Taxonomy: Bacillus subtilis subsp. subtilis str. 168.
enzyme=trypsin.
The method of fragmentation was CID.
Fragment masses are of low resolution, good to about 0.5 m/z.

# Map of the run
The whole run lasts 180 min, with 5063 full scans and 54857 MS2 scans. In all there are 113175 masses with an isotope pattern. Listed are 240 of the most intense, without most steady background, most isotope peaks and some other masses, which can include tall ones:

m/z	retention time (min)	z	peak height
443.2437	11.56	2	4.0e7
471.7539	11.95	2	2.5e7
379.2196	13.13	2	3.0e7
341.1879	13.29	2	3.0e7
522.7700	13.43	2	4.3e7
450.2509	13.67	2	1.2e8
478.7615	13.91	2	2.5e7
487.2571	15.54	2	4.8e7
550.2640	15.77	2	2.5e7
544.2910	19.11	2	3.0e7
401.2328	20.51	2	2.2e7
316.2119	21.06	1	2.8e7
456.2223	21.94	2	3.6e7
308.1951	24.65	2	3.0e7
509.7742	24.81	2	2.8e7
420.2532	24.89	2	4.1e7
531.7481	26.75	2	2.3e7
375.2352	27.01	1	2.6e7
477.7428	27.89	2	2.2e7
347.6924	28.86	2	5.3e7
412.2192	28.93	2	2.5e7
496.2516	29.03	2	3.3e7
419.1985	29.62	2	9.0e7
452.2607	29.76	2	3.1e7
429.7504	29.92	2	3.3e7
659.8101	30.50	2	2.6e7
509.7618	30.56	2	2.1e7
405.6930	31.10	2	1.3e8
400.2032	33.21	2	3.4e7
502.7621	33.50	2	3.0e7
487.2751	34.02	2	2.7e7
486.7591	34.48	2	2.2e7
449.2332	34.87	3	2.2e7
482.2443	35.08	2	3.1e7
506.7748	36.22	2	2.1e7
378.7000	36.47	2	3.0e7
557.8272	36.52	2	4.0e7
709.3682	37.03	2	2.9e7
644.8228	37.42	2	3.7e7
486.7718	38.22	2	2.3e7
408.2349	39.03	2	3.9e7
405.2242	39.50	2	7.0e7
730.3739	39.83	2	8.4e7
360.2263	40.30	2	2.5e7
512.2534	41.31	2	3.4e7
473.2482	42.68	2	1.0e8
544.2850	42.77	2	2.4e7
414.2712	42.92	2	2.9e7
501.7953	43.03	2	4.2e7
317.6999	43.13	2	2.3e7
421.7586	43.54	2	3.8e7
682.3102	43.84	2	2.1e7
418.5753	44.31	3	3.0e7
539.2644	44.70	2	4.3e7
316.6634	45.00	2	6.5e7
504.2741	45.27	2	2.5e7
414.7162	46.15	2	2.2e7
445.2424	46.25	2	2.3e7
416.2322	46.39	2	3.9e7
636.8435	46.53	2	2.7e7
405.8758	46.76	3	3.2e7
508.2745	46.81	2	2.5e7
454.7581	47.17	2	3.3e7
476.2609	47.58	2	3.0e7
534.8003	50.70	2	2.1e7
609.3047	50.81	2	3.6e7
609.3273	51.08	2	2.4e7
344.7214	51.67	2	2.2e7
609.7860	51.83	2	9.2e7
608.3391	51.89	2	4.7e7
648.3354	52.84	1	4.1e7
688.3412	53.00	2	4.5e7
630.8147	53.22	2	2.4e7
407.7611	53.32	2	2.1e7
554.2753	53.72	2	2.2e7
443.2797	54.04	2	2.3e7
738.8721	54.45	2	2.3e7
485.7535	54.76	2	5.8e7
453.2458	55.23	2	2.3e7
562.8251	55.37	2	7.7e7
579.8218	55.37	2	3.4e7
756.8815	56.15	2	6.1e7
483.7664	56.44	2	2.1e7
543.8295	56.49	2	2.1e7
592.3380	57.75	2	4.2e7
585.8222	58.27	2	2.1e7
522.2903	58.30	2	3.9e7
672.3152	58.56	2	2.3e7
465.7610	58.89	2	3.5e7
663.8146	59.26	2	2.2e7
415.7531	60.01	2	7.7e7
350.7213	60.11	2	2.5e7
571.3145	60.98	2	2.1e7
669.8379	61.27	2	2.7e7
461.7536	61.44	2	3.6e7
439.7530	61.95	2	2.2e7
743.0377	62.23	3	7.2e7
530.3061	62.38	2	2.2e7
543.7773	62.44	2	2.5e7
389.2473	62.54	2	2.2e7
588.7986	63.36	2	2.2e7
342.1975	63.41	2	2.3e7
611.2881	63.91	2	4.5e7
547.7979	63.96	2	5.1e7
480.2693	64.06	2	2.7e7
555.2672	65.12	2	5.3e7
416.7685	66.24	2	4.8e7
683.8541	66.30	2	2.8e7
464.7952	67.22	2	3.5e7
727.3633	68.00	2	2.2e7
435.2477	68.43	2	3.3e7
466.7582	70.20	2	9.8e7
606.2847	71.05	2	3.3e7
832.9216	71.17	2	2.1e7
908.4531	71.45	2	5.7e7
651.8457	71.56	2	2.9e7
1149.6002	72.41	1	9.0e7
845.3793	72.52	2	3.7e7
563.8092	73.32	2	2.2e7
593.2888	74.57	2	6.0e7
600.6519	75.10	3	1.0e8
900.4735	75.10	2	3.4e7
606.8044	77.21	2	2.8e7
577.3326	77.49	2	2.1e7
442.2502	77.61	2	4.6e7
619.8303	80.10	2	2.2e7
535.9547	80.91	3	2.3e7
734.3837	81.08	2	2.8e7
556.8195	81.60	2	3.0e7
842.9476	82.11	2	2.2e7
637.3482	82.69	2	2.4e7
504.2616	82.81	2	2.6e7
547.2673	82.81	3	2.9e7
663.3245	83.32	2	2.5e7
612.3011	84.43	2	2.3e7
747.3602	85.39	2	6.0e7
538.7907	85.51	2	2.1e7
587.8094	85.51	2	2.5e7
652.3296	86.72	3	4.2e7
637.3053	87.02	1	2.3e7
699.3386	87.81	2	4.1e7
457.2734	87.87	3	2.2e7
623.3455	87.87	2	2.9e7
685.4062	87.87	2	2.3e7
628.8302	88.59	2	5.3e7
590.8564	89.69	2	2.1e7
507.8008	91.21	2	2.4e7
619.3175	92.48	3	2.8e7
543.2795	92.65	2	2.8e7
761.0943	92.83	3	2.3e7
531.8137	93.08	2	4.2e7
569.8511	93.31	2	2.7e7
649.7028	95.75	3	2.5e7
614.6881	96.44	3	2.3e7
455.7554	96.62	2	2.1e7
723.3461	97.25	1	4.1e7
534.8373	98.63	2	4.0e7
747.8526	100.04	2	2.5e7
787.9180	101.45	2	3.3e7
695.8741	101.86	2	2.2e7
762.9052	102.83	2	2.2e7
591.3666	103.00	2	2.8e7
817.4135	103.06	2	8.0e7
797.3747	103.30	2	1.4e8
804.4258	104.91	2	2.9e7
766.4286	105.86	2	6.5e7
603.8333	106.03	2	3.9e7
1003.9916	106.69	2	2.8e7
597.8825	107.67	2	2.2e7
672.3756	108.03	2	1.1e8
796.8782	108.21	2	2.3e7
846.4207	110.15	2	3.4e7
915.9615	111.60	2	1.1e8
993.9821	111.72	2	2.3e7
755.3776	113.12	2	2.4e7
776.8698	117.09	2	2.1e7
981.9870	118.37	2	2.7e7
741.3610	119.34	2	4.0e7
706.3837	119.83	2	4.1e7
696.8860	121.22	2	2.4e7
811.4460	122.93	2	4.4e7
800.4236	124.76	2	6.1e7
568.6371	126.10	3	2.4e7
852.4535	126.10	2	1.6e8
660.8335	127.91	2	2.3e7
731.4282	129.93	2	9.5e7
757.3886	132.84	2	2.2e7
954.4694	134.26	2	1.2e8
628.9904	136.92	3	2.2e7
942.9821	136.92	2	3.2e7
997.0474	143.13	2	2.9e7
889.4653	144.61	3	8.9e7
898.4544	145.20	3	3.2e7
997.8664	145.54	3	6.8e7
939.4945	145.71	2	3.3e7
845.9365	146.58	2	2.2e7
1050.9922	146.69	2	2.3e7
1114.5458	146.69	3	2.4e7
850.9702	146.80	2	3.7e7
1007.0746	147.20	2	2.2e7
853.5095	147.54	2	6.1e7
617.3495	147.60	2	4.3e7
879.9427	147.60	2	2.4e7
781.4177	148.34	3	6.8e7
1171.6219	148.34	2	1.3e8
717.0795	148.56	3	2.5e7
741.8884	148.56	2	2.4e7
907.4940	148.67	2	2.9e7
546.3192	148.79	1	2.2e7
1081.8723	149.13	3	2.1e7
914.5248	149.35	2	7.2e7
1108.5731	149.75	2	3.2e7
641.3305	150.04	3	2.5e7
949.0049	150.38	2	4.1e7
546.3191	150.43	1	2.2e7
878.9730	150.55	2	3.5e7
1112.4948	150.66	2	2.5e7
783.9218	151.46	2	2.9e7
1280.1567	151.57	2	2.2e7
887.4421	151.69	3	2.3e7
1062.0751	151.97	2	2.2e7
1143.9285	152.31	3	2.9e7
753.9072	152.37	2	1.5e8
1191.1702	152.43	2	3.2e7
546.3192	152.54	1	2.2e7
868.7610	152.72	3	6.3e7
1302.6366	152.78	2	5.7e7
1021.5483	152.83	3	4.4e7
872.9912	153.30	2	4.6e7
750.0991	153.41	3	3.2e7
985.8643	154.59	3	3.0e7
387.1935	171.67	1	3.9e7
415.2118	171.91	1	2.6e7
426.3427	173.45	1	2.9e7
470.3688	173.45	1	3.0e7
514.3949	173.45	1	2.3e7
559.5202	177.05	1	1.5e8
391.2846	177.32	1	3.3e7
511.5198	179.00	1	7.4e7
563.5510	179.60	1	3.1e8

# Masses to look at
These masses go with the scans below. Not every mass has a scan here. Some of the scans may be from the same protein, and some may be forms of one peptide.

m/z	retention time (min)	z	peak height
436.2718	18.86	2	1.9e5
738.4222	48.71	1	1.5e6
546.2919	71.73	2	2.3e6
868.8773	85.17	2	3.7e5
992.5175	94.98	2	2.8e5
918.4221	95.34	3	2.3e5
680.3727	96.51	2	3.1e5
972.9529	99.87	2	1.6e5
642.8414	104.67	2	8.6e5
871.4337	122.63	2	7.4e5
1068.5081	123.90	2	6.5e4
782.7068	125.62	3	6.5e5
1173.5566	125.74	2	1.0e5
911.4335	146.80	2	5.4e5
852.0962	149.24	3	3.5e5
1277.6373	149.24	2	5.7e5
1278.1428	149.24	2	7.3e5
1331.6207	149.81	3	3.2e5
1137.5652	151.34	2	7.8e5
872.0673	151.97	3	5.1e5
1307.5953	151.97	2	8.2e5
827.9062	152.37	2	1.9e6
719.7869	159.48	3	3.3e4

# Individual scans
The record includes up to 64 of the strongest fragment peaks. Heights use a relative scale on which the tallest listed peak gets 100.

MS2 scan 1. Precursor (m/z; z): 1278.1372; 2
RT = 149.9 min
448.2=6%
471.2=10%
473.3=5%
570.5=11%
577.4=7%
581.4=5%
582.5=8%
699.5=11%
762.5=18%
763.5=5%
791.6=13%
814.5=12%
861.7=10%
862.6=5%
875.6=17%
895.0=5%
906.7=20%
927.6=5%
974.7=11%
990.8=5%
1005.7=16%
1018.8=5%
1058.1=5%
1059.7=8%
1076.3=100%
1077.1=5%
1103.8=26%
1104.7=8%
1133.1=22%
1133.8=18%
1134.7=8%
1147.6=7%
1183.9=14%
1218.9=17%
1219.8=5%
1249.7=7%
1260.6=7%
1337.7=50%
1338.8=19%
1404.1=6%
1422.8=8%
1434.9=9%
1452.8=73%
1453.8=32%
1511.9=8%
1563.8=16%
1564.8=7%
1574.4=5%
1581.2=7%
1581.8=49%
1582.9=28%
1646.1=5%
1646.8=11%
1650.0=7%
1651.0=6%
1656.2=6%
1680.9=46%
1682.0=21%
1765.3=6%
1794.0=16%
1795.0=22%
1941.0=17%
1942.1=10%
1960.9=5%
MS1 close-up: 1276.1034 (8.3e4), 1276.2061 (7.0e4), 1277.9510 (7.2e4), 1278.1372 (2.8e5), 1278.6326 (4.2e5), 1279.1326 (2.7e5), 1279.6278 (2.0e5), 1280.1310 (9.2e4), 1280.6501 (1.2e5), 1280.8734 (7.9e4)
Interpreted peaks:
- y4, 448.2
- y5 +E, 577.4
- y8 +DTL, 906.7
- y9 +V, 1005.7
- y11 +GA, 1133.8
- y13 +GF, 1337.7
- y14 +N(deam), 1452.8
- y15 +E, 1581.8
- y16 +V, 1680.9
- y17 +I, 1794.0
- y18 +F, 1941.0
- y20²⁺ +PL, 1076.3
- b6, 762.5
- b7 +I, 875.6
- b8 +V, 974.7
- b9 +E, 1103.8
- b10 +N(deam), 1218.9
- b12 +GF, 1422.8
- b15 +GAV, 1650.0
- y10-NH3, 1059.7
- y15-H2O, 1563.8
- y7 or y15²⁺, 791.6
- b6 iso1, 763.5
- b9 iso1, 1104.7
- y11 iso1, 1134.7
- b10 iso1, 1219.8
- y13 iso1, 1338.8
- y14 iso1, 1453.8
- y15 iso1, 1582.9
- b15 iso1, 1651.0
- y16 iso1, 1682.0
- y17 iso1, 1795.0
- y18 iso1, 1942.1
Peptide call: YQIPLFIVEN(deam)GFGAVDTLEEDGK
Conf.: 98%
Protein: Aryl-phospho-beta-D-glucosidase BglA (bglA, P42973)

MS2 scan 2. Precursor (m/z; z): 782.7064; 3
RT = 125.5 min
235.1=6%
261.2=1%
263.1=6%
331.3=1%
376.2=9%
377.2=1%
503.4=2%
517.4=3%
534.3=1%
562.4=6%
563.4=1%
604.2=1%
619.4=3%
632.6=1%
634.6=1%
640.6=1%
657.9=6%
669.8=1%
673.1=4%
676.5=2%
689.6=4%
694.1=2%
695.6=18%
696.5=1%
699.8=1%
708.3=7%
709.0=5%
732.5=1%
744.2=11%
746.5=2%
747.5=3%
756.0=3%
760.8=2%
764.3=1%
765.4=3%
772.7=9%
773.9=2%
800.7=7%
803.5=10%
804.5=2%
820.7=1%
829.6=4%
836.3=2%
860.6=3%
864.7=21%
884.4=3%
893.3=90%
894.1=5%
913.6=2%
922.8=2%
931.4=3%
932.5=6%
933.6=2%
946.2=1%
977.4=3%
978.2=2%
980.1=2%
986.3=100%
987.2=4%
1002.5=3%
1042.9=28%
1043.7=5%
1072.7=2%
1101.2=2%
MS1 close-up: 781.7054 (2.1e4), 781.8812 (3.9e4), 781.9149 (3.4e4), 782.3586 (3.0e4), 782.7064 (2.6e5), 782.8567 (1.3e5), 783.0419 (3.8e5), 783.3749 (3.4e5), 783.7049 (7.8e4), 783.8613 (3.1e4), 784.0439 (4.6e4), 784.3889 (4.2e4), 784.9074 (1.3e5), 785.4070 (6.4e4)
Interpreted peaks:
- y8, 803.5
- y9 +E, 932.5
- y12²⁺ +HQF, 673.1
- y14²⁺ +AA, 744.2
- y17²⁺ +GAL, 864.7
- y18²⁺ +G, 893.3
- y19²⁺ +W, 986.3
- y20²⁺ +L, 1042.9
- y20³⁺, 695.6
- b2 +DF, 263.1
- b3 +L, 376.2
- b4 +W, 562.4
- b5 +G, 619.4
- b7 +GA, 747.5
- b8 +L, 860.6
- b9 +A, 931.4
- b10 +A, 1002.5
- b14²⁺, 772.7
- b16²⁺ +GG, 829.6
- b17²⁺ +W, 922.8
- b3 iso1, 377.2
- b4 iso1, 563.4
- y8 iso1, 804.5
- y9 iso1, 933.6
Peptide call: DFLWGGALAAHQFEGGWNQGGK
Conf.: 99%
Protein: Aryl-phospho-beta-D-glucosidase BglA (bglA, P42973)

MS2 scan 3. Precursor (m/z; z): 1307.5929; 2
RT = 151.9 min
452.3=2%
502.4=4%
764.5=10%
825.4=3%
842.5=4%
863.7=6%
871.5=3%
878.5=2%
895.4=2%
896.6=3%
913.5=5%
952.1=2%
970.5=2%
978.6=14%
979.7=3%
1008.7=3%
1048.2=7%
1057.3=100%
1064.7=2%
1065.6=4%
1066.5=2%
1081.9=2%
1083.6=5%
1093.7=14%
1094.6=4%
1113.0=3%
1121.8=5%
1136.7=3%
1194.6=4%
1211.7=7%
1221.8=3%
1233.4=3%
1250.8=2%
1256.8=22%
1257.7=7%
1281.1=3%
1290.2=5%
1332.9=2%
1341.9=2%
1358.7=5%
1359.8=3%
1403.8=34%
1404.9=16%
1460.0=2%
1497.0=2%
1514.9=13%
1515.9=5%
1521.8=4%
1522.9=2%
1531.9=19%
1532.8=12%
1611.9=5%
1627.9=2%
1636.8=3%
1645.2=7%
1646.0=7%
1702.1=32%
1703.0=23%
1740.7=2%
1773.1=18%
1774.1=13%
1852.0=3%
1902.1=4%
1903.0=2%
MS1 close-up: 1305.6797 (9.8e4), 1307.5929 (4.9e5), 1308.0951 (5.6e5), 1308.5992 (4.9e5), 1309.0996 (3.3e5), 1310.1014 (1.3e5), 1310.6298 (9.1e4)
Interpreted peaks:
- y6, 764.5
- y7 +V, 863.7
- y8 +D, 978.6
- y9 +D, 1093.7
- y10 +Y, 1256.8
- y11 +F, 1403.8
- y12 +Q, 1531.9
- y14 +GL, 1702.1
- y15 +A, 1773.1
- y16 +E, 1902.1
- y17²⁺ +N, 1008.7
- y18²⁺ +P, 1057.3
- y19²⁺ +E, 1121.8
- y21²⁺ +EA, 1221.8
- b8, 842.5
- b9 +A, 913.5
- b10 +G, 970.5
- b11 +L, 1083.6
- b12 +Q, 1211.7
- b13 +F, 1358.7
- b14 +Y, 1521.8
- b15 +D, 1636.8
- y12-NH3, 1514.9
- y13-NH3, 1627.9
- b8-NH3, 825.4
- b9-H2O, 895.4
- b9-NH3, 896.6
- b11-H2O, 1065.6
- b12-NH3, 1194.6
- y8 iso1, 979.7
- y9 iso1, 1094.6
- y10 iso1, 1257.7
- b13 iso1, 1359.8
- y11 iso1, 1404.9
- y12-NH3 iso1, 1515.9
- b14 iso1, 1522.9
- y12 iso1, 1532.8
- y14 iso1, 1703.0
- y15 iso1, 1774.1
- y16 iso1, 1903.0
Peptide call: GDEAEPNEAGLQFYDDVFDELLK
Conf.: 99%
Protein: Aryl-phospho-beta-D-glucosidase BglA (bglA, P42973)

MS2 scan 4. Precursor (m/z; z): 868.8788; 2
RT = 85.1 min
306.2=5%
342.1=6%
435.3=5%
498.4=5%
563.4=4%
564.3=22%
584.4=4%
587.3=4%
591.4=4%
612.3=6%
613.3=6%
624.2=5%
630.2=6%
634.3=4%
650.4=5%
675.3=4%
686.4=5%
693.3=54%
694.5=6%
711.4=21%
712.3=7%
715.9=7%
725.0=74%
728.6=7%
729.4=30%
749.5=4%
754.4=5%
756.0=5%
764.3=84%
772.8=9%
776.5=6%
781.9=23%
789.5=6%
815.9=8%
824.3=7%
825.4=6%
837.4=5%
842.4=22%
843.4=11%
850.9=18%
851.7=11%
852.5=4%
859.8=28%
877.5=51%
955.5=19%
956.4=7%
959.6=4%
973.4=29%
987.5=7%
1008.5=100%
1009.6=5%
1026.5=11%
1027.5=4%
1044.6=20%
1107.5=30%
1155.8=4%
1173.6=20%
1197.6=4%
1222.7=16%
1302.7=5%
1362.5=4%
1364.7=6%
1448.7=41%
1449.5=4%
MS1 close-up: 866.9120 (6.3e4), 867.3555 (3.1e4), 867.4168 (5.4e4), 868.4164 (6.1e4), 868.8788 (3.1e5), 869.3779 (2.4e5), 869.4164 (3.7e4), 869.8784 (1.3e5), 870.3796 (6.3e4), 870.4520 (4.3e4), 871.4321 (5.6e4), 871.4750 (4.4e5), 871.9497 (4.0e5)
Interpreted peaks:
- y2 +MR, 306.2
- y3 +E, 435.3
- y4 +E, 564.3
- y5 +E, 693.3
- y6 +A, 764.3
- y7 +L, 877.5
- y8 +M, 1008.5
- y9 +V, 1107.5
- y10 +D, 1222.7
- y12 +PE, 1448.7
- y12²⁺, 725.0
- y13²⁺ +N, 781.9
- b6, 630.2
- b7 +V, 729.4
- b9 +ML, 973.4
- b10 +A, 1044.6
- b11 +E, 1173.6
- b12 +E, 1302.7
- y5-H2O, 675.3
- b6-H2O, 612.3
- b6-NH3, 613.3
- b7-H2O, 711.4
- b8-H2O, 842.4
- b9-H2O, 955.5
- b10-H2O, 1026.5
- parent-H2O²⁺, 859.8
- y5 iso1, 694.5
- b8-H2O iso1, 843.4
- y8 iso1, 1009.6
- y12 iso1, 1449.5
Peptide call: SSNPEDVMLAEEEMR
Conf.: 99%
Protein: Aryl-phospho-beta-D-glucosidase BglA (bglA, P42973)

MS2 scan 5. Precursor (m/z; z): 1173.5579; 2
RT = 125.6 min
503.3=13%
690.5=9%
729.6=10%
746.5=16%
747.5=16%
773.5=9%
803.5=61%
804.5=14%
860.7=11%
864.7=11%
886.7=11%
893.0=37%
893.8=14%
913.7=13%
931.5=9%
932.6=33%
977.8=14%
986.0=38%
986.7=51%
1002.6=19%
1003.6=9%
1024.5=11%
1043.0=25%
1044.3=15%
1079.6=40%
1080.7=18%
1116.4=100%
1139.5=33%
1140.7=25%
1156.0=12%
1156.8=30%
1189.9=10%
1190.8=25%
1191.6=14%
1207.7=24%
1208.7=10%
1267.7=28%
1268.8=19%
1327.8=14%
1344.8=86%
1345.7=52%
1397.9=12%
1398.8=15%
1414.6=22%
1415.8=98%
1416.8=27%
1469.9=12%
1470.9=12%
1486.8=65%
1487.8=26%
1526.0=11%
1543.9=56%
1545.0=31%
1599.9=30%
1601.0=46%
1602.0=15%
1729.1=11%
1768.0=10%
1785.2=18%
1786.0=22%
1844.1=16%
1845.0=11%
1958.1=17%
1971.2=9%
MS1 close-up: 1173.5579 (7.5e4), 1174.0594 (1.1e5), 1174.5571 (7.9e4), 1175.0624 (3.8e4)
The same neutral mass as scan 2, in a different charge state and at about the same time. Recurring here: scan 2's b8, b9, b10, y8, y9, y17²⁺, y18²⁺ and y19²⁺.
Interpreted peaks:
- y5, 503.3
- y7 +GW, 746.5
- y8 +G, 803.5
- y9 +E, 932.6
- y10 +F, 1079.6
- y11 +Q, 1207.7
- y12 +H, 1344.8
- y13 +A, 1415.8
- y14 +A, 1486.8
- y15 +L, 1599.9
- y17²⁺ +GA, 864.7
- y18²⁺ +G, 893.0
- y19 +W, 1971.2
- y19²⁺, 986.0
- y21²⁺ +FL, 1116.4
- b8, 860.7
- b9 +A, 931.5
- b10 +A, 1002.6
- b12 +HQ, 1267.7
- b14 +FE, 1543.9
- b15 +G, 1601.0
- b17 +GW, 1844.1
- b18 +N, 1958.1
- y13-NH3, 1398.8
- y14-NH3, 1469.9
- y18-NH3, 1768.0
- b9-H2O, 913.7
- b7-H2O or y7-NH3, 729.6
- y8 iso1, 804.5
- b10 iso1, 1003.6
- y10 iso1, 1080.7
- y11 iso1, 1208.7
- b12 iso1, 1268.8
- y12 iso1, 1345.7
- y13 iso1, 1416.8
- y14-NH3 iso1, 1470.9
- y14 iso1, 1487.8
- b14 iso1, 1545.0
- b15 iso1, 1602.0
- b17 iso1, 1845.0
Peptide call: DFLWGGALAAHQFEGGWNQGGK
Conf.: 99%
Protein: Aryl-phospho-beta-D-glucosidase BglA (bglA, P42973)

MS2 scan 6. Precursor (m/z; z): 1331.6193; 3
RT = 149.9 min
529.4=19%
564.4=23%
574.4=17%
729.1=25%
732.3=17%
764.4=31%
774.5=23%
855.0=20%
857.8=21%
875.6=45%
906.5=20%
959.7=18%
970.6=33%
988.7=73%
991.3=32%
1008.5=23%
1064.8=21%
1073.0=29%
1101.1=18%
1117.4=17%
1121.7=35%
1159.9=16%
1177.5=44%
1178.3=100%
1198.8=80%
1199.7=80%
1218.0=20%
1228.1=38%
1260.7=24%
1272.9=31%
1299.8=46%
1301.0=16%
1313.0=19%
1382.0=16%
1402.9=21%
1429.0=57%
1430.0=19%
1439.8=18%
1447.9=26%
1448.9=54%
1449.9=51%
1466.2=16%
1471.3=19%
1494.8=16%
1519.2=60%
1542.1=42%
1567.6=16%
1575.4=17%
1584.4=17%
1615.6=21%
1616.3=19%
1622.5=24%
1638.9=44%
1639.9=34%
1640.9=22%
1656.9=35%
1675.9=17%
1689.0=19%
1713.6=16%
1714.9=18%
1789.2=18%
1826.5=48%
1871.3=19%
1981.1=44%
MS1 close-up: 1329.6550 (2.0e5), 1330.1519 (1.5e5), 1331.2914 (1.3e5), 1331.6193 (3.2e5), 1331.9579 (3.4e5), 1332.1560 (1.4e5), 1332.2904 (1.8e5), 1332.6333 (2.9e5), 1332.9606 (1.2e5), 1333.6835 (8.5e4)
Interpreted peaks:
- y4, 564.4
- y6 +AE, 764.4
- y8 +ML, 1008.5
- y12, 1448.9
- y17²⁺, 991.3
- y18²⁺ +Y, 1073.0
- y20²⁺ +PI, 1178.3
- y28²⁺, 1575.4
- y32³⁺, 1218.0
- b13, 1402.9
- b15 +HV, 1638.9
- b29²⁺, 1615.6
- y12 iso1, 1449.9
- b15 iso1, 1639.9
Peptide call: DINPEFQIGAMVSHVPIYPFSSN(deam)PEDVMLAEEEMR
Conf.: 30%
Close rivals: DIN(deam)PEFQIGAMVSHVPIYPFSSNPEDVMLAEEEMR, 30%; DINPEFQ(deam)IGAMVSHVPIYPFSSNPEDVMLAEEEMR, 5%; other, 35%
Positional isomers that this scan does not fully resolve.
Protein: Aryl-phospho-beta-D-glucosidase BglA (bglA, P42973), if the peptide is right

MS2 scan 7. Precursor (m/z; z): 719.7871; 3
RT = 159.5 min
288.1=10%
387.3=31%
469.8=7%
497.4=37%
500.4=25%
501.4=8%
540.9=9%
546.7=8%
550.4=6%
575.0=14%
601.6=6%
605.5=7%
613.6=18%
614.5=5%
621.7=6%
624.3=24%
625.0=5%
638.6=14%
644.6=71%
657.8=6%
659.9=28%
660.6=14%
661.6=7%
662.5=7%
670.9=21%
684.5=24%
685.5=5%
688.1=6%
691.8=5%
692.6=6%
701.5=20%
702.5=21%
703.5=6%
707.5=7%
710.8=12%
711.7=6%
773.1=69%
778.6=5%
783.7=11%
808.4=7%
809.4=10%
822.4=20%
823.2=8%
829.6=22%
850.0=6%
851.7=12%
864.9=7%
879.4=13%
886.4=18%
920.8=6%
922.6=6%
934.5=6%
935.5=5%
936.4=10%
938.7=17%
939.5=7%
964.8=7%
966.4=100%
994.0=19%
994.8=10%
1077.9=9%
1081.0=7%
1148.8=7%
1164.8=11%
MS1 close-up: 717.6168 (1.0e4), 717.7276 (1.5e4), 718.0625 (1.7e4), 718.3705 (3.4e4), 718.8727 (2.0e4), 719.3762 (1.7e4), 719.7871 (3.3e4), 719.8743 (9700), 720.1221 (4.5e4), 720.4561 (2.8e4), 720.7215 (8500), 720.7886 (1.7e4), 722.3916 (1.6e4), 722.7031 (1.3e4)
Interpreted peaks:
- y2 +LR, 288.1
- y3 +V, 387.3
- y4 +L, 500.4
- y5 +I, 613.6
- y6 +A, 684.5
- y7 +V, 783.7
- y9 +PI, 994.0
- y9²⁺, 497.4
- y10 +S, 1081.0
- y10²⁺, 540.9
- y18²⁺, 966.4
- b6, 605.5
- b9 +MLD, 964.8
- b11 +IS, 1164.8
- b13²⁺ +PI, 688.1
- b15²⁺ +VA, 773.1
- b16²⁺ +I, 829.6
- b17²⁺ +L, 886.4
- y13-H2O²⁺, 702.5
- y4 iso1, 501.4
- y5 iso1, 614.5
- y6 iso1, 685.5
- y9 iso1, 994.8
Peptide call: IIPPIAMLDISPIVAILVLR
Conf.: 99%
Protein: Uncharacterized membrane protein YlmG (ylmG, O31729)

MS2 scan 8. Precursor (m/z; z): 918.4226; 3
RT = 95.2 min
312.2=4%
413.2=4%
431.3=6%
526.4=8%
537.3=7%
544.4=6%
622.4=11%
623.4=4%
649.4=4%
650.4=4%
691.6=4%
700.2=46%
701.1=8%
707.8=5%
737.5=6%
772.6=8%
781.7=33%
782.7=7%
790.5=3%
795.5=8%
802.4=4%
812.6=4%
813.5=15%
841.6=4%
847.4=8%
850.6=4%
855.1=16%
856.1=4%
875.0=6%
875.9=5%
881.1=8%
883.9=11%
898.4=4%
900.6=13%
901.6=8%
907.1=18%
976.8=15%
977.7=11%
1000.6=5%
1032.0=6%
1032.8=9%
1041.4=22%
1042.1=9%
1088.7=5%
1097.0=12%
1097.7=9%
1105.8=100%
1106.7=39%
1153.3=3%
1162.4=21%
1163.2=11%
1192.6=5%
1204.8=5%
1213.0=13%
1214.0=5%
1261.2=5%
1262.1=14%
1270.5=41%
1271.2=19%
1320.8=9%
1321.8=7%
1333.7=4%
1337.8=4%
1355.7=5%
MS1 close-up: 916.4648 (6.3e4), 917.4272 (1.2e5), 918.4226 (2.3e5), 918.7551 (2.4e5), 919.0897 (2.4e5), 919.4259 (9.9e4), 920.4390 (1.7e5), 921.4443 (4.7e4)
Interpreted peaks:
- y4, 622.4
- y6 +ID, 850.6
- y11²⁺, 700.2
- y12²⁺ +Y, 781.7
- y13²⁺ +F, 855.1
- y15²⁺ +NE, 976.8
- y16²⁺ +E, 1041.4
- y17²⁺ +E, 1105.8
- y18²⁺ +I, 1162.4
- y20²⁺ +DT, 1270.5
- y20³⁺, 847.4
- y21²⁺ +T, 1320.8
- y21³⁺, 881.1
- b4, 431.3
- b5 +I, 544.4
- b7 +EE, 802.4
- b10 +NEF, 1192.6
- b11 +Y, 1355.7
- b4-H2O, 413.2
- b8-H2O, 898.4
- y17-NH3²⁺ or y17-H2O²⁺, 1097.0
- y4 iso1, 623.4
Peptide call: ITDTIEENEFYPNHEAIDFYHR
Conf.: 99%
Protein: Aryl-phospho-beta-D-glucosidase BglA (bglA, P42973)

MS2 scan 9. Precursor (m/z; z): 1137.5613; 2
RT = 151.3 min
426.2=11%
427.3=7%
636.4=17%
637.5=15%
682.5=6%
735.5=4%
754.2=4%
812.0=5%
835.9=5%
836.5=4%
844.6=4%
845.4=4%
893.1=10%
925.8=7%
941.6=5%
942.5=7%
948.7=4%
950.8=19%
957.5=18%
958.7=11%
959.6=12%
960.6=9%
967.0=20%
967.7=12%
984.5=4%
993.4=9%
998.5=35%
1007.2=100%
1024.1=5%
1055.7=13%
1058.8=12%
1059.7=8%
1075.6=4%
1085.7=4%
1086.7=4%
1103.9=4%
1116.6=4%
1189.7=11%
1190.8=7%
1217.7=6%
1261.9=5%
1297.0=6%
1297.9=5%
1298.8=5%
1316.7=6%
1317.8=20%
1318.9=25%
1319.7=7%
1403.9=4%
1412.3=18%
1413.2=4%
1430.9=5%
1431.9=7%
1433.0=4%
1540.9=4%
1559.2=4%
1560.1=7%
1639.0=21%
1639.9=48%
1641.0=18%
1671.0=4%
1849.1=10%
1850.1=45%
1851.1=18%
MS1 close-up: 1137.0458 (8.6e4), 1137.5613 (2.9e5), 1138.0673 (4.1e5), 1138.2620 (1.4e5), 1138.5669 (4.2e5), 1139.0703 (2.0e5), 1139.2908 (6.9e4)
Interpreted peaks:
- y3 +YPF, 426.2
- y5 +PI, 636.4
- y6 +V, 735.5
- y8 +SH, 959.6
- y9 +V, 1058.8
- y10 +M, 1189.7
- y12 +GA, 1317.8
- y13 +I, 1430.9
- y17²⁺, 967.0
- b8, 957.5
- b10 +GA, 1085.7
- b15, 1639.0
- b17 +PI, 1849.1
- y8-H2O, 941.6
- y14-H2O, 1540.9
- b8 iso1, 958.7
- y8 iso1, 960.6
- y9 iso1, 1059.7
- y10 iso1, 1190.8
Peptide call: DINPEFQIGAMVSHVPIYPF
Conf.: 90%
Protein: Aryl-phospho-beta-D-glucosidase BglA (bglA, P42973)

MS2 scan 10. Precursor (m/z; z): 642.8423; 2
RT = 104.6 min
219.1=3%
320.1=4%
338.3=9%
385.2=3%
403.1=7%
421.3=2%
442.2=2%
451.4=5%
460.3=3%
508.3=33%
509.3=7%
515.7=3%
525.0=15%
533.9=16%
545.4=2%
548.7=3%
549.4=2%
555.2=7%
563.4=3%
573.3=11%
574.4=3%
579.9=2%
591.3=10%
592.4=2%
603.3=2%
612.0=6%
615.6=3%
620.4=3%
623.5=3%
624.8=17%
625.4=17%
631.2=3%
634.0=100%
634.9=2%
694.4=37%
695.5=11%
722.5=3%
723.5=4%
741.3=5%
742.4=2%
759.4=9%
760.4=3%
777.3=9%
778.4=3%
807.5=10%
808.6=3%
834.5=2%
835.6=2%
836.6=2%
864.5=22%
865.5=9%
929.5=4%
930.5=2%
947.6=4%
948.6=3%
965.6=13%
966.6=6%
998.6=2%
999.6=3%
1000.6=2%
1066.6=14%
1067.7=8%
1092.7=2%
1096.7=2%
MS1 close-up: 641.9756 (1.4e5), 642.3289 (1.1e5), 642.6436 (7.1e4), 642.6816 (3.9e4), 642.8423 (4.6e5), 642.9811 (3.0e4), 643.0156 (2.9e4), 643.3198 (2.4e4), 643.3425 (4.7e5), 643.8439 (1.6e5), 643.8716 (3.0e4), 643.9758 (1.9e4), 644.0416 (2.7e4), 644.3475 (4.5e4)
Interpreted peaks:
- y2 +YR, 338.3
- y3 +L, 451.4
- y4 +G, 508.3
- y5 +W, 694.4
- y6 +L, 807.5
- y7 +G, 864.5
- y8 +T, 965.6
- y9 +T, 1066.6
- y9²⁺, 533.9
- b2 +FA, 219.1
- b3 +T, 320.1
- b4 +T, 421.3
- b6 +GL, 591.3
- b7 +W, 777.3
- b8 +G, 834.5
- y9-H2O²⁺, 525.0
- b4-H2O, 403.1
- b5-H2O, 460.3
- b6-H2O, 573.3
- b7-H2O, 759.4
- b9-H2O, 929.5
- b10-H2O, 1092.7
- parent-H2O²⁺, 634.0
- y4 iso1, 509.3
- b6-H2O iso1, 574.4
- b6 iso1, 592.4
- y5 iso1, 695.5
- b7-H2O iso1, 760.4
- b7 iso1, 778.4
- y6 iso1, 808.6
- y7 iso1, 865.5
- b9-H2O iso1, 930.5
- y8 iso1, 966.6
- y9 iso1, 1067.7
Peptide call: FATTGLWGLYR
Conf.: 99%
Protein: Uncharacterized membrane protein YlmG (ylmG, O31729)

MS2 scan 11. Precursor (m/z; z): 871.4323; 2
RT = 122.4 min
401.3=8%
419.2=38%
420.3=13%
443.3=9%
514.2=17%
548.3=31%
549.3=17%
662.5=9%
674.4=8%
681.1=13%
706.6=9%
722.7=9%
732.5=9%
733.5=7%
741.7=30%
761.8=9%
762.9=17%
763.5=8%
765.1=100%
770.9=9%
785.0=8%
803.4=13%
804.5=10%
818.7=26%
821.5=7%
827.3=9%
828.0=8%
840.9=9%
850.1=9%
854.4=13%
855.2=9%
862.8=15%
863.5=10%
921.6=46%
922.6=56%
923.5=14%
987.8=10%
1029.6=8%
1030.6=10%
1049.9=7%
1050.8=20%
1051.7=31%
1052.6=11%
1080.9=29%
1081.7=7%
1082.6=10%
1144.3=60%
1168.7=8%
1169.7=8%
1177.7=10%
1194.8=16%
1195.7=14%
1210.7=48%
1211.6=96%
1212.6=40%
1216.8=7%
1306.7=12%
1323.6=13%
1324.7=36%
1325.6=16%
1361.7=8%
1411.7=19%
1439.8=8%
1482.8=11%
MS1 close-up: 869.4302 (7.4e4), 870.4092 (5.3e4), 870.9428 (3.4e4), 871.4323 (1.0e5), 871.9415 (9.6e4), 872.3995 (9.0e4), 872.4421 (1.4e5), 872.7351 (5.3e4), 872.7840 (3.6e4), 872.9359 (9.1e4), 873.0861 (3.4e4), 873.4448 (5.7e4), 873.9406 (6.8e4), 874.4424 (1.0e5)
Interpreted peaks:
- y4, 548.3
- y7 +PYL, 921.6
- y8 +E, 1050.8
- y9 +C(cam), 1210.7
- y10²⁺ +I, 662.5
- y12²⁺ +AS, 741.7
- b7, 821.5
- b10 +PYL, 1194.8
- b5-H2O, 514.2
- b6-H2O, 674.4
- b7-H2O, 803.4
- y3 or b4, 419.2
- b11 or y10, 1323.6
- parent-H2O²⁺, 862.8
- b10 iso1, 1195.7
Peptide call: FLASIC(cam)EPYLEPFR
Conf.: 99%
Protein: Uncharacterized membrane protein YlmG (ylmG, O31729)

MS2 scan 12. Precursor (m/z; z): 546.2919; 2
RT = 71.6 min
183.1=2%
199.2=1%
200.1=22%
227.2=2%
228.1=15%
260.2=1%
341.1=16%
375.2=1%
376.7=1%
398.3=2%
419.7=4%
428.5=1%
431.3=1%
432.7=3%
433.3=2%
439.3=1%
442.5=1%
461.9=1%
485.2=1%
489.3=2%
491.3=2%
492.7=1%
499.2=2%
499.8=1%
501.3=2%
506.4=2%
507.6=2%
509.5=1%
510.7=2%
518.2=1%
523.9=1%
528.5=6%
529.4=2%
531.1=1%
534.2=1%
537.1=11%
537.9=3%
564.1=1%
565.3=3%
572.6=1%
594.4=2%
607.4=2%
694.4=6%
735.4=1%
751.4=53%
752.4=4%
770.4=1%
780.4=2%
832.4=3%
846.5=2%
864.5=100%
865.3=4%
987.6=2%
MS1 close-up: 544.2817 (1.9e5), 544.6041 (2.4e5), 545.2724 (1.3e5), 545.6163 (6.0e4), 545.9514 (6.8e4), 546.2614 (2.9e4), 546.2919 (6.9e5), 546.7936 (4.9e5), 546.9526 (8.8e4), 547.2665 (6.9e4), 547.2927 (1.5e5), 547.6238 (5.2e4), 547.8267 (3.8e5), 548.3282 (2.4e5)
Interpreted peaks:
- y6, 694.4
- y7 +G, 751.4
- y8 +I, 864.5
- y8²⁺, 432.7
- b2 +NI, 228.1
- b3 +I, 341.1
- b8, 832.4
- y8-H2O, 846.5
- a2, 200.1
- parent-H2O²⁺, 537.1
- y7 iso1, 752.4
- y8 iso1, 865.3
Peptide call: NIIGSTMDLK
Conf.: 99%
Protein: ATP synthase subunit a (atpB, P37813)

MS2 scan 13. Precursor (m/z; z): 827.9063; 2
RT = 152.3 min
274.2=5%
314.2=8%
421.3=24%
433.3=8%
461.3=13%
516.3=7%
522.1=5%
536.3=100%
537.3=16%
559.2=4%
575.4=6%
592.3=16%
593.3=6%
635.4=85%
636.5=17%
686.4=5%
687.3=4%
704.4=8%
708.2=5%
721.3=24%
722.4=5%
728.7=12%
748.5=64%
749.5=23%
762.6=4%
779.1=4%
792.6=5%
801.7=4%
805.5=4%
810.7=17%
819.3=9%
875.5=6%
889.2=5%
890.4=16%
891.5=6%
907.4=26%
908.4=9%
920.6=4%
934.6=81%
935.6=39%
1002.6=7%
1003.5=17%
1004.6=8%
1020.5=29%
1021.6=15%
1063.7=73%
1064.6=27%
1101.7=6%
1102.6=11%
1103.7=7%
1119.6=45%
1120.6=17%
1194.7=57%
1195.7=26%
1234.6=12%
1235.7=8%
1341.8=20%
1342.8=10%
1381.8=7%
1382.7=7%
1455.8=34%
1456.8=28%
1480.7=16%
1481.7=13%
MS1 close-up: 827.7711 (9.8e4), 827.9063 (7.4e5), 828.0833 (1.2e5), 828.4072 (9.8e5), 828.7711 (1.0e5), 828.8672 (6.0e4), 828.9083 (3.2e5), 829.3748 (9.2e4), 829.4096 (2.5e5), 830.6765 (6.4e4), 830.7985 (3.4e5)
Interpreted peaks:
- y2 +VR, 274.2
- y3 +F, 421.3
- y4 +D, 536.3
- y5 +V, 635.4
- y6 +I, 748.5
- y7 +W, 934.6
- y8 +E, 1063.7
- y9 +M, 1194.7
- y10 +F, 1341.8
- y11 +N, 1455.8
- y11²⁺, 728.7
- y12²⁺ +Q, 792.6
- b3 +AQN, 314.2
- b4 +F, 461.3
- b5 +M, 592.3
- b6 +E, 721.3
- b7 +W, 907.4
- b8 +I, 1020.5
- b9 +V, 1119.6
- b10 +D, 1234.6
- b11 +F, 1381.8
- b12 +V, 1480.7
- b5-NH3, 575.4
- b6-NH3, 704.4
- b7-NH3, 890.4
- b8-H2O, 1002.6
- b8-NH3, 1003.5
- b9-H2O, 1101.7
- b9-NH3, 1102.6
- a4, 433.3
- parent-H2O²⁺, 819.3
- y4 iso1, 537.3
- b5 iso1, 593.3
- y5 iso1, 636.5
- b6 iso1, 722.4
- y6 iso1, 749.5
- b7-NH3 iso1, 891.5
- b7 iso1, 908.4
- y7 iso1, 935.6
- b8-NH3 iso1, 1004.6
- b8 iso1, 1021.6
- y8 iso1, 1064.6
- b9-NH3 iso1, 1103.7
- b9 iso1, 1120.6
- y9 iso1, 1195.7
- b10 iso1, 1235.7
- y10 iso1, 1342.8
- b11 iso1, 1382.7
- y11 iso1, 1456.8
- b12 iso1, 1481.7
Peptide call: AQNFMEWIVDFVR
Conf.: 99%
Protein: ATP synthase subunit a (atpB, P37813)

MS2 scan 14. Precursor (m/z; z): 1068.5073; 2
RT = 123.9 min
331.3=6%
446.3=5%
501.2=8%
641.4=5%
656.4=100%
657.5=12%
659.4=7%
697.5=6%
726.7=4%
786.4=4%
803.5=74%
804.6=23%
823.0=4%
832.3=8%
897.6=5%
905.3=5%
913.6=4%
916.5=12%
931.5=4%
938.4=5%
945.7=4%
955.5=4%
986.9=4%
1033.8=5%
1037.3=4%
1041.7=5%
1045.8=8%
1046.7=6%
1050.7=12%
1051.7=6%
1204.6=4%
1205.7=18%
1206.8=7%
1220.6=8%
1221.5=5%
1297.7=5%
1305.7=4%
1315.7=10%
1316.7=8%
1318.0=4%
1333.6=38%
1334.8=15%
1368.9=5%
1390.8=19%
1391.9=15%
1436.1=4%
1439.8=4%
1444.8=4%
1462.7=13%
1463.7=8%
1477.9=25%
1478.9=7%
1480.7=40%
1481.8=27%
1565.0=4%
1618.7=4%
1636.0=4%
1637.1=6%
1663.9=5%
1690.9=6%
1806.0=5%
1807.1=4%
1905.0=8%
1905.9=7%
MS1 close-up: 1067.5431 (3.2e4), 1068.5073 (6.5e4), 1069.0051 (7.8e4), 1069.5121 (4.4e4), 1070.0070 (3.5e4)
Interpreted peaks:
- y3 +VGR, 331.3
- y4 +D, 446.3
- y6 +PL, 656.4
- y8 +IF, 916.5
- y9 +E, 1045.8
- y10 +C(cam), 1205.7
- y12 +GQ, 1390.8
- y13 +S, 1477.9
- y14 +W, 1663.9
- b5, 659.4
- b8 +SGQ, 931.5
- b10 +C(cam)E, 1220.6
- b12 +IF, 1480.7
- b14 +PL, 1690.9
- b15 +D, 1806.0
- b5-H2O, 641.4
- b8-H2O, 913.6
- b11-H2O, 1315.7
- b12-H2O, 1462.7
- a11, 1305.7
- b7 or y7, 803.5
- b11 or y11, 1333.6
- y6 iso1, 657.5
- y9 iso1, 1046.7
- y10 iso1, 1206.8
- b10 iso1, 1221.5
- y12 iso1, 1391.9
- y13 iso1, 1478.9
- b12 iso1, 1481.8
- b15 iso1, 1807.1
Peptide call: ITEEWSGQC(cam)EIFPLDVGR
Conf.: 50%
Close rivals: ITEEWSGQC(cam)ELFPLDVGR, 50%
The I/L forms fit the peaks equally well.
Protein: Uncharacterized oxidoreductase YqjQ (yqjQ, P54554)

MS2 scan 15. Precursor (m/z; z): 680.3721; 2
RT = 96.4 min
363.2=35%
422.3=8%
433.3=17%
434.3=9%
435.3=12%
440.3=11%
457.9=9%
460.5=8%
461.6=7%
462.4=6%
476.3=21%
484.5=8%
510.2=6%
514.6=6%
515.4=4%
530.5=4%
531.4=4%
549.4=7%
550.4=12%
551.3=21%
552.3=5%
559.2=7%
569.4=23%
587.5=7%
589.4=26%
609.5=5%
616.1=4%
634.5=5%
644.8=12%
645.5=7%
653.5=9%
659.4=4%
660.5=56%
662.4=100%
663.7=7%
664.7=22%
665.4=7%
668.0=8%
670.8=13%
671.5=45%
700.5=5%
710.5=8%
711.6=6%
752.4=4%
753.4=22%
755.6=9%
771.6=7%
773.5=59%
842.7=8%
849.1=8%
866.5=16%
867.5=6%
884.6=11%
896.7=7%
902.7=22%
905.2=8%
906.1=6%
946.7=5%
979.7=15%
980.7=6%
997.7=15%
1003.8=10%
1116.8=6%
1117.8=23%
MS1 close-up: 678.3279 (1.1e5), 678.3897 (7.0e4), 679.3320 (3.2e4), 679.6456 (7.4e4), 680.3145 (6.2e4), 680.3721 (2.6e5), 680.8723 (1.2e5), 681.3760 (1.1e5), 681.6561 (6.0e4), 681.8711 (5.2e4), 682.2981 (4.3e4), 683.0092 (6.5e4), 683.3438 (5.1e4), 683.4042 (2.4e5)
Interpreted peaks:
- y3 +SEK, 363.2
- y4 +L, 476.3
- y5 +L, 589.4
- y6 +A, 660.5
- y7 +I, 773.5
- y8 +E, 902.7
- y9 +T, 1003.8
- y10 +N, 1117.8
- y11²⁺ +L, 616.1
- b5, 587.5
- b6 +I, 700.5
- b7 +A, 771.6
- b8 +L, 884.6
- b9 +L, 997.7
- y7-H2O, 755.6
- b4-H2O, 440.3
- b5-H2O, 569.4
- b7-H2O, 753.4
- b8-H2O, 866.5
- b9-H2O, 979.7
- parent-H2O²⁺, 671.5
Peptide call: ELNTEIALLSEK
Conf.: 99%
Protein: Uncharacterized protein YfhH (yfhH, O31576)

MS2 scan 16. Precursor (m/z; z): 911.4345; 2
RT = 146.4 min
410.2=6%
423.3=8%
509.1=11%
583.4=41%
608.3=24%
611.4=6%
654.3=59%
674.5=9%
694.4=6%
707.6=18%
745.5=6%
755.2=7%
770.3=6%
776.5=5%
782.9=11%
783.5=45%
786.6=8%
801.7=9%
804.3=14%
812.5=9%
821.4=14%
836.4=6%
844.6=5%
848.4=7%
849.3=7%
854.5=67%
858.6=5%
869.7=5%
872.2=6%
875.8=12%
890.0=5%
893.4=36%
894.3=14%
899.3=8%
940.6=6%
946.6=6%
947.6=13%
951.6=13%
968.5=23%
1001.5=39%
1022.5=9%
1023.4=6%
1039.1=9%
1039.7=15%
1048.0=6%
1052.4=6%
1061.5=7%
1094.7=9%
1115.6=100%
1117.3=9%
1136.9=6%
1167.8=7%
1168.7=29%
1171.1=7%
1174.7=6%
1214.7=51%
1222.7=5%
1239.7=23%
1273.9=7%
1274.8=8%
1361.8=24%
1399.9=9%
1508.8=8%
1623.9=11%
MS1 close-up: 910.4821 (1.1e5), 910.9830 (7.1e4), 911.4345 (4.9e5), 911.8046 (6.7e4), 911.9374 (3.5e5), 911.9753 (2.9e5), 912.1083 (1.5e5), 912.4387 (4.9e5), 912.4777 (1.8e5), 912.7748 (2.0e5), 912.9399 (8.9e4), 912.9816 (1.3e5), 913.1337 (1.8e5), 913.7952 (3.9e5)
Interpreted peaks:
- y3 +FTR, 423.3
- y4 +C(cam), 583.4
- y5 +A, 654.3
- y6 +E, 783.5
- y7 +A, 854.5
- y8 +F, 1001.5
- y9 +N, 1115.6
- y10 +V, 1214.7
- y11 +F, 1361.8
- y12 +F, 1508.8
- y12²⁺, 755.2
- y13 +D, 1623.9
- y13²⁺, 812.5
- b5, 608.3
- b6 +V, 707.6
- b7 +N, 821.4
- b8 +F, 968.5
- b9 +A, 1039.7
- b10 +E, 1168.7
- b11 +A, 1239.7
- b12 +C(cam), 1399.9
- y7-H2O, 836.4
- b8-NH3, 951.6
- b9-NH3, 1022.5
- b11-NH3, 1222.7
- a8, 940.6
- b9-NH3 iso1, 1023.4
Peptide call: VVDFFVNFAEAC(cam)FTR
Conf.: 99%
Protein: Aryl-phospho-beta-D-glucosidase BglA (bglA, P42973)

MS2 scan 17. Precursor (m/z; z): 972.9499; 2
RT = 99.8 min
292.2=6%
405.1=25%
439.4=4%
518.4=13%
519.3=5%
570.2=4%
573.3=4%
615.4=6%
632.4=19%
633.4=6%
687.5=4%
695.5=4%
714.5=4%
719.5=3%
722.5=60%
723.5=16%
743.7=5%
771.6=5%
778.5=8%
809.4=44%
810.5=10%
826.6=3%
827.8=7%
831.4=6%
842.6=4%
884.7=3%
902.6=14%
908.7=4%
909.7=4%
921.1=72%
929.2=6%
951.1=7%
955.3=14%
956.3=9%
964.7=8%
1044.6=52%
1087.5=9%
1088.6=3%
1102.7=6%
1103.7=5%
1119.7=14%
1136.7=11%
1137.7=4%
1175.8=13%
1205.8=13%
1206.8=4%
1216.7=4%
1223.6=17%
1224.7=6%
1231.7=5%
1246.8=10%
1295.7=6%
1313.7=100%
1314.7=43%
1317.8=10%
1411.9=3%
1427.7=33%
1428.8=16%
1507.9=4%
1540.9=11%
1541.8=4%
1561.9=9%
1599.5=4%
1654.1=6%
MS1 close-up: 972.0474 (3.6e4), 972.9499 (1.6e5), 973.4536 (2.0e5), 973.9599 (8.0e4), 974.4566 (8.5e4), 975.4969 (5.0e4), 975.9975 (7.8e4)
Interpreted peaks:
- y3 +TYR, 439.4
- y6 +PGE, 722.5
- y7 +S, 809.4
- y9 +DY, 1087.5
- y10 +E, 1216.7
- y11 +P, 1313.7
- y12 +N, 1427.7
- y12²⁺, 714.5
- y13 +L, 1540.9
- b2 +(cam)-AY, 292.2
- b3 +L, 405.1
- b4 +L, 518.4
- b5 +N, 632.4
- b9, 1136.7
- b10 +S, 1223.6
- y11-H2O, 1295.7
- b5-NH3, 615.4
- b9-NH3, 1119.7
- b10-H2O, 1205.8
- b4 iso1, 519.3
- b5 iso1, 633.4
- y6 iso1, 723.5
- y7 iso1, 810.5
- y9 iso1, 1088.6
- b9 iso1, 1137.7
- b10 iso1, 1224.7
- y11 iso1, 1314.7
- y12 iso1, 1428.8
- y13 iso1, 1541.8
Peptide call: (cam)-AYLLNPEDYSPGETYR
Conf.: 80%
Close rivals: other, 20%
Protein: Uncharacterized protein YfhH (yfhH, O31576), if the peptide is right

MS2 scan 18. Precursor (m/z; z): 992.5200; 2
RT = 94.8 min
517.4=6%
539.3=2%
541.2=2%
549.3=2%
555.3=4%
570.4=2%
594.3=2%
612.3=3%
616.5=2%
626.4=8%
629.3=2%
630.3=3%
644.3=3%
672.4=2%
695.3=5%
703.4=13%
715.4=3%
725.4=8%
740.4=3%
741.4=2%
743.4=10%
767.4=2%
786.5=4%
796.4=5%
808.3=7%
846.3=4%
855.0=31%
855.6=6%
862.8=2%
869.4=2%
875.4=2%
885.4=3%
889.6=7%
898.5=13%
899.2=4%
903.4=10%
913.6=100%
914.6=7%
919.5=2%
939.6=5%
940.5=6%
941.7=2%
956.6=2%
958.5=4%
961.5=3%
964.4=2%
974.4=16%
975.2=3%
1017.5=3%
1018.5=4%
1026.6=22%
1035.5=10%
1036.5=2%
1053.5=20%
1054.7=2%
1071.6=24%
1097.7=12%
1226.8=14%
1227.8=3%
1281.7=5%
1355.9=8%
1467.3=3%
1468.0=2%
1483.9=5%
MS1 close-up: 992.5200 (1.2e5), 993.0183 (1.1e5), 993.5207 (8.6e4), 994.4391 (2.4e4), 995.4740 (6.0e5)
Interpreted peaks:
- y4, 517.4
- y5 +V, 616.5
- y6 +S, 703.4
- y8 +PI, 913.6
- y9 +L, 1026.6
- y10 +A, 1097.7
- y11 +E, 1226.8
- y12 +E, 1355.9
- y13 +Q, 1483.9
- y15²⁺ +PQ, 855.0
- y16²⁺ +S, 898.5
- b6, 629.3
- b9 +EEA, 958.5
- b10 +L, 1071.6
- b12 +PI, 1281.7
- b6-NH3, 612.3
- b7-H2O, 740.4
- b8-H2O, 869.4
- b9-H2O, 940.5
- b10-H2O, 1053.5
- y8 iso1, 914.6
- b9-H2O iso1, 941.7
- b10-H2O iso1, 1054.7
- y11 iso1, 1227.8
Peptide call: TSSPQQEEALPISVLQEK
Conf.: 99%
Protein: Uncharacterized protein YfhH (yfhH, O31576)

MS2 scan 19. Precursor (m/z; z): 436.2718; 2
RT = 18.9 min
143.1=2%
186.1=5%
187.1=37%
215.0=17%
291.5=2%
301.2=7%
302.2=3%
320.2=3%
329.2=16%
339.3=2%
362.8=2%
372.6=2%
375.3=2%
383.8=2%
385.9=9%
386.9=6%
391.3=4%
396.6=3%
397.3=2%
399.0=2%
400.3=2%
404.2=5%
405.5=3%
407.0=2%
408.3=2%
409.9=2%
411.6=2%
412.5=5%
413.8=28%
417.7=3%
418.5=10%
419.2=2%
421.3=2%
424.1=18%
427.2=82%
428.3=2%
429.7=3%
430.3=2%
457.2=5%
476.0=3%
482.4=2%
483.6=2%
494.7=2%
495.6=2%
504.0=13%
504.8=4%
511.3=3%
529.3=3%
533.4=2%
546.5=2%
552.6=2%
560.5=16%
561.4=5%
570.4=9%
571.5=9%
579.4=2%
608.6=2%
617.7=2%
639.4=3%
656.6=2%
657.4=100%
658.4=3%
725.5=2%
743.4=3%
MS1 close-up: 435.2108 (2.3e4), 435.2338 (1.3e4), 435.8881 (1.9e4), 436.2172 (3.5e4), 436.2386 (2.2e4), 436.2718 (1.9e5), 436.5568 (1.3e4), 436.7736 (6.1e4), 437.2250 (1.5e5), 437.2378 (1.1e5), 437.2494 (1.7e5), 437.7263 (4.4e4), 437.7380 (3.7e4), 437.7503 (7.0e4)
Interpreted peaks:
- y3 +PGK, 301.2
- y4 +R, 457.2
- y5 +I, 570.4
- y6 +S, 657.4
- y6²⁺, 329.2
- y7²⁺ +L, 385.9
- b2 +TL, 215.0
- b5 +SIR, 571.5
- y2-H2O, 186.1
- y6-H2O, 639.4
- b4-H2O, 397.3
- a2, 187.1
- parent-H2O²⁺, 427.2
- y6 iso1, 658.4
Peptide call: TLSIRPGK
Conf.: 99%
Protein: ATP synthase subunit a (atpB, P37813)

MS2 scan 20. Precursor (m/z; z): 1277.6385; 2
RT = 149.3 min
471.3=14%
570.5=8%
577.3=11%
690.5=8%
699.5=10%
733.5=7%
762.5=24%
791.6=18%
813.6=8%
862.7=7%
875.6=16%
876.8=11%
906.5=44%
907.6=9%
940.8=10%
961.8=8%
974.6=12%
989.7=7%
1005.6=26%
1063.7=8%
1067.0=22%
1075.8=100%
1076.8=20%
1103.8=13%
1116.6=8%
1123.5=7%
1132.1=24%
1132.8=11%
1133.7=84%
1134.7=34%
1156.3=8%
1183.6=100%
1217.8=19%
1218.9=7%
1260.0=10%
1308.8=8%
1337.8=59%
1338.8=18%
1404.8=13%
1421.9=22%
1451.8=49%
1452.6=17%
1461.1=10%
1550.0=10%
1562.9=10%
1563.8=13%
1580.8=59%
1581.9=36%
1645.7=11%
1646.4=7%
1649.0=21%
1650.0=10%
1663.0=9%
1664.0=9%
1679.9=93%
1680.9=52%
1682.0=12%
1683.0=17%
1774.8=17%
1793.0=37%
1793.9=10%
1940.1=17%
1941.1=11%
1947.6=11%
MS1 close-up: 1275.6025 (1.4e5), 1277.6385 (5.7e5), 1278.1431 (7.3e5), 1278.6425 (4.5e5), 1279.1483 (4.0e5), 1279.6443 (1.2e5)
Against scan 1, the neutral mass is about 1.00 Da lighter. Recurring here: scan 1's b8, b9, y5, y8, y9, y11, y13 and y20²⁺.
Interpreted peaks:
- y5, 577.3
- y6 +L, 690.5
- y7 +T, 791.6
- y8 +D, 906.5
- y9 +V, 1005.6
- y11 +GA, 1133.7
- y13 +GF, 1337.8
- y14 +N, 1451.8
- y15 +E, 1580.8
- y16 +V, 1679.9
- y17 +I, 1793.0
- y18 +F, 1940.1
- y20²⁺ +PL, 1075.8
- b6, 762.5
- b7 +I, 875.6
- b8 +V, 974.6
- b9 +E, 1103.8
- b10 +N, 1217.8
- b12 +GF, 1421.9
- b14 +GA, 1550.0
- b15 +V, 1649.0
- y11-NH3, 1116.6
- y15-H2O, 1562.9
- y15-NH3, 1563.8
- y18-H2O²⁺, 961.8
- b12-NH3, 1404.8
- y8 iso1, 907.6
- y11 iso1, 1134.7
- b10 iso1, 1218.9
- y13 iso1, 1338.8
- y14 iso1, 1452.6
- y15 iso1, 1581.9
- b15 iso1, 1650.0
- y16 iso1, 1680.9
- y17 iso1, 1793.9
- y18 iso1, 1941.1
Peptide call: YQIPLFIVENGFGAVDTLEEDGK
Conf.: 99%
Protein: Aryl-phospho-beta-D-glucosidase BglA (bglA, P42973)

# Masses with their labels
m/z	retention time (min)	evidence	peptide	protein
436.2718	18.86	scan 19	TLSIRPGK	atpB
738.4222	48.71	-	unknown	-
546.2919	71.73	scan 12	NIIGSTMDLK	atpB
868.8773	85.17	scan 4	SSNPEDVMLAEEEMR	bglA
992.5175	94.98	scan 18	TSSPQQEEALPISVLQEK	yfhH
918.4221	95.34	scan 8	ITDTIEENEFYPNHEAIDFYHR	bglA
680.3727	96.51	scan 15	ELNTEIALLSEK	yfhH
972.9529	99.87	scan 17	(cam)-AYLLNPEDYSPGETYR (uncertain)	yfhH, if the peptide is right
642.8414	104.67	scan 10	FATTGLWGLYR	ylmG
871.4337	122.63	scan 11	FLASIC(cam)EPYLEPFR	ylmG
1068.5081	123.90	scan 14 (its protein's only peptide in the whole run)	ITEEWSGQC(cam)EIFPLDVGR (I or L uncertain)	yqjQ (rests on one peptide)
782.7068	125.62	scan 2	DFLWGGALAAHQFEGGWNQGGK	bglA
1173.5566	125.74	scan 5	DFLWGGALAAHQFEGGWNQGGK	bglA
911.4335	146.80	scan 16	VVDFFVNFAEAC(cam)FTR	bglA
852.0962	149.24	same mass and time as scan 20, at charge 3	YQIPLFIVENGFGAVDTLEEDGK	bglA
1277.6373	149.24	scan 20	YQIPLFIVENGFGAVDTLEEDGK	bglA
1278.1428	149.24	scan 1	YQIPLFIVEN(deam)GFGAVDTLEEDGK	bglA
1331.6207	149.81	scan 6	DINPEFQIGAMVSHVPIYPFSSN(deam)PEDVMLAEEEMR (only a guess)	bglA, if the peptide is right
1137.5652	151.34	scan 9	DINPEFQIGAMVSHVPIYPF	bglA
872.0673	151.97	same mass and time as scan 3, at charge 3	GDEAEPNEAGLQFYDDVFDELLK	bglA
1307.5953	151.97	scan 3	GDEAEPNEAGLQFYDDVFDELLK	bglA
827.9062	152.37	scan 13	AQNFMEWIVDFVR	atpB
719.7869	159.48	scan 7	IIPPIAMLDISPIVAILVLR	ylmG

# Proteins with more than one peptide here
- Scans 1, 2, 3, 4, 5, 8, 9, 16 and 20: 7 peptides of Aryl-phospho-beta-D-glucosidase BglA (bglA, P42973). These scans cover residues 7-28, 47-68, 97-119, 149-163, 227-261 and 369-391 of its 479 residues. Scan 6 may belong here too.
- Scans 7, 10 and 11: 3 peptides of Uncharacterized membrane protein YlmG (ylmG, O31729). These scans cover residues 41-54 and 56-86 of its 90 residues.
- Scans 12, 13 and 19: 3 peptides of ATP synthase subunit a (atpB, P37813). These scans cover residues 40-70 of its 244 residues.
- Scans 15 and 18: 2 peptides of Uncharacterized protein YfhH (yfhH, O31576). These scans cover residues 12-23 and 86-103 of its 104 residues. Scan 17 may belong here too.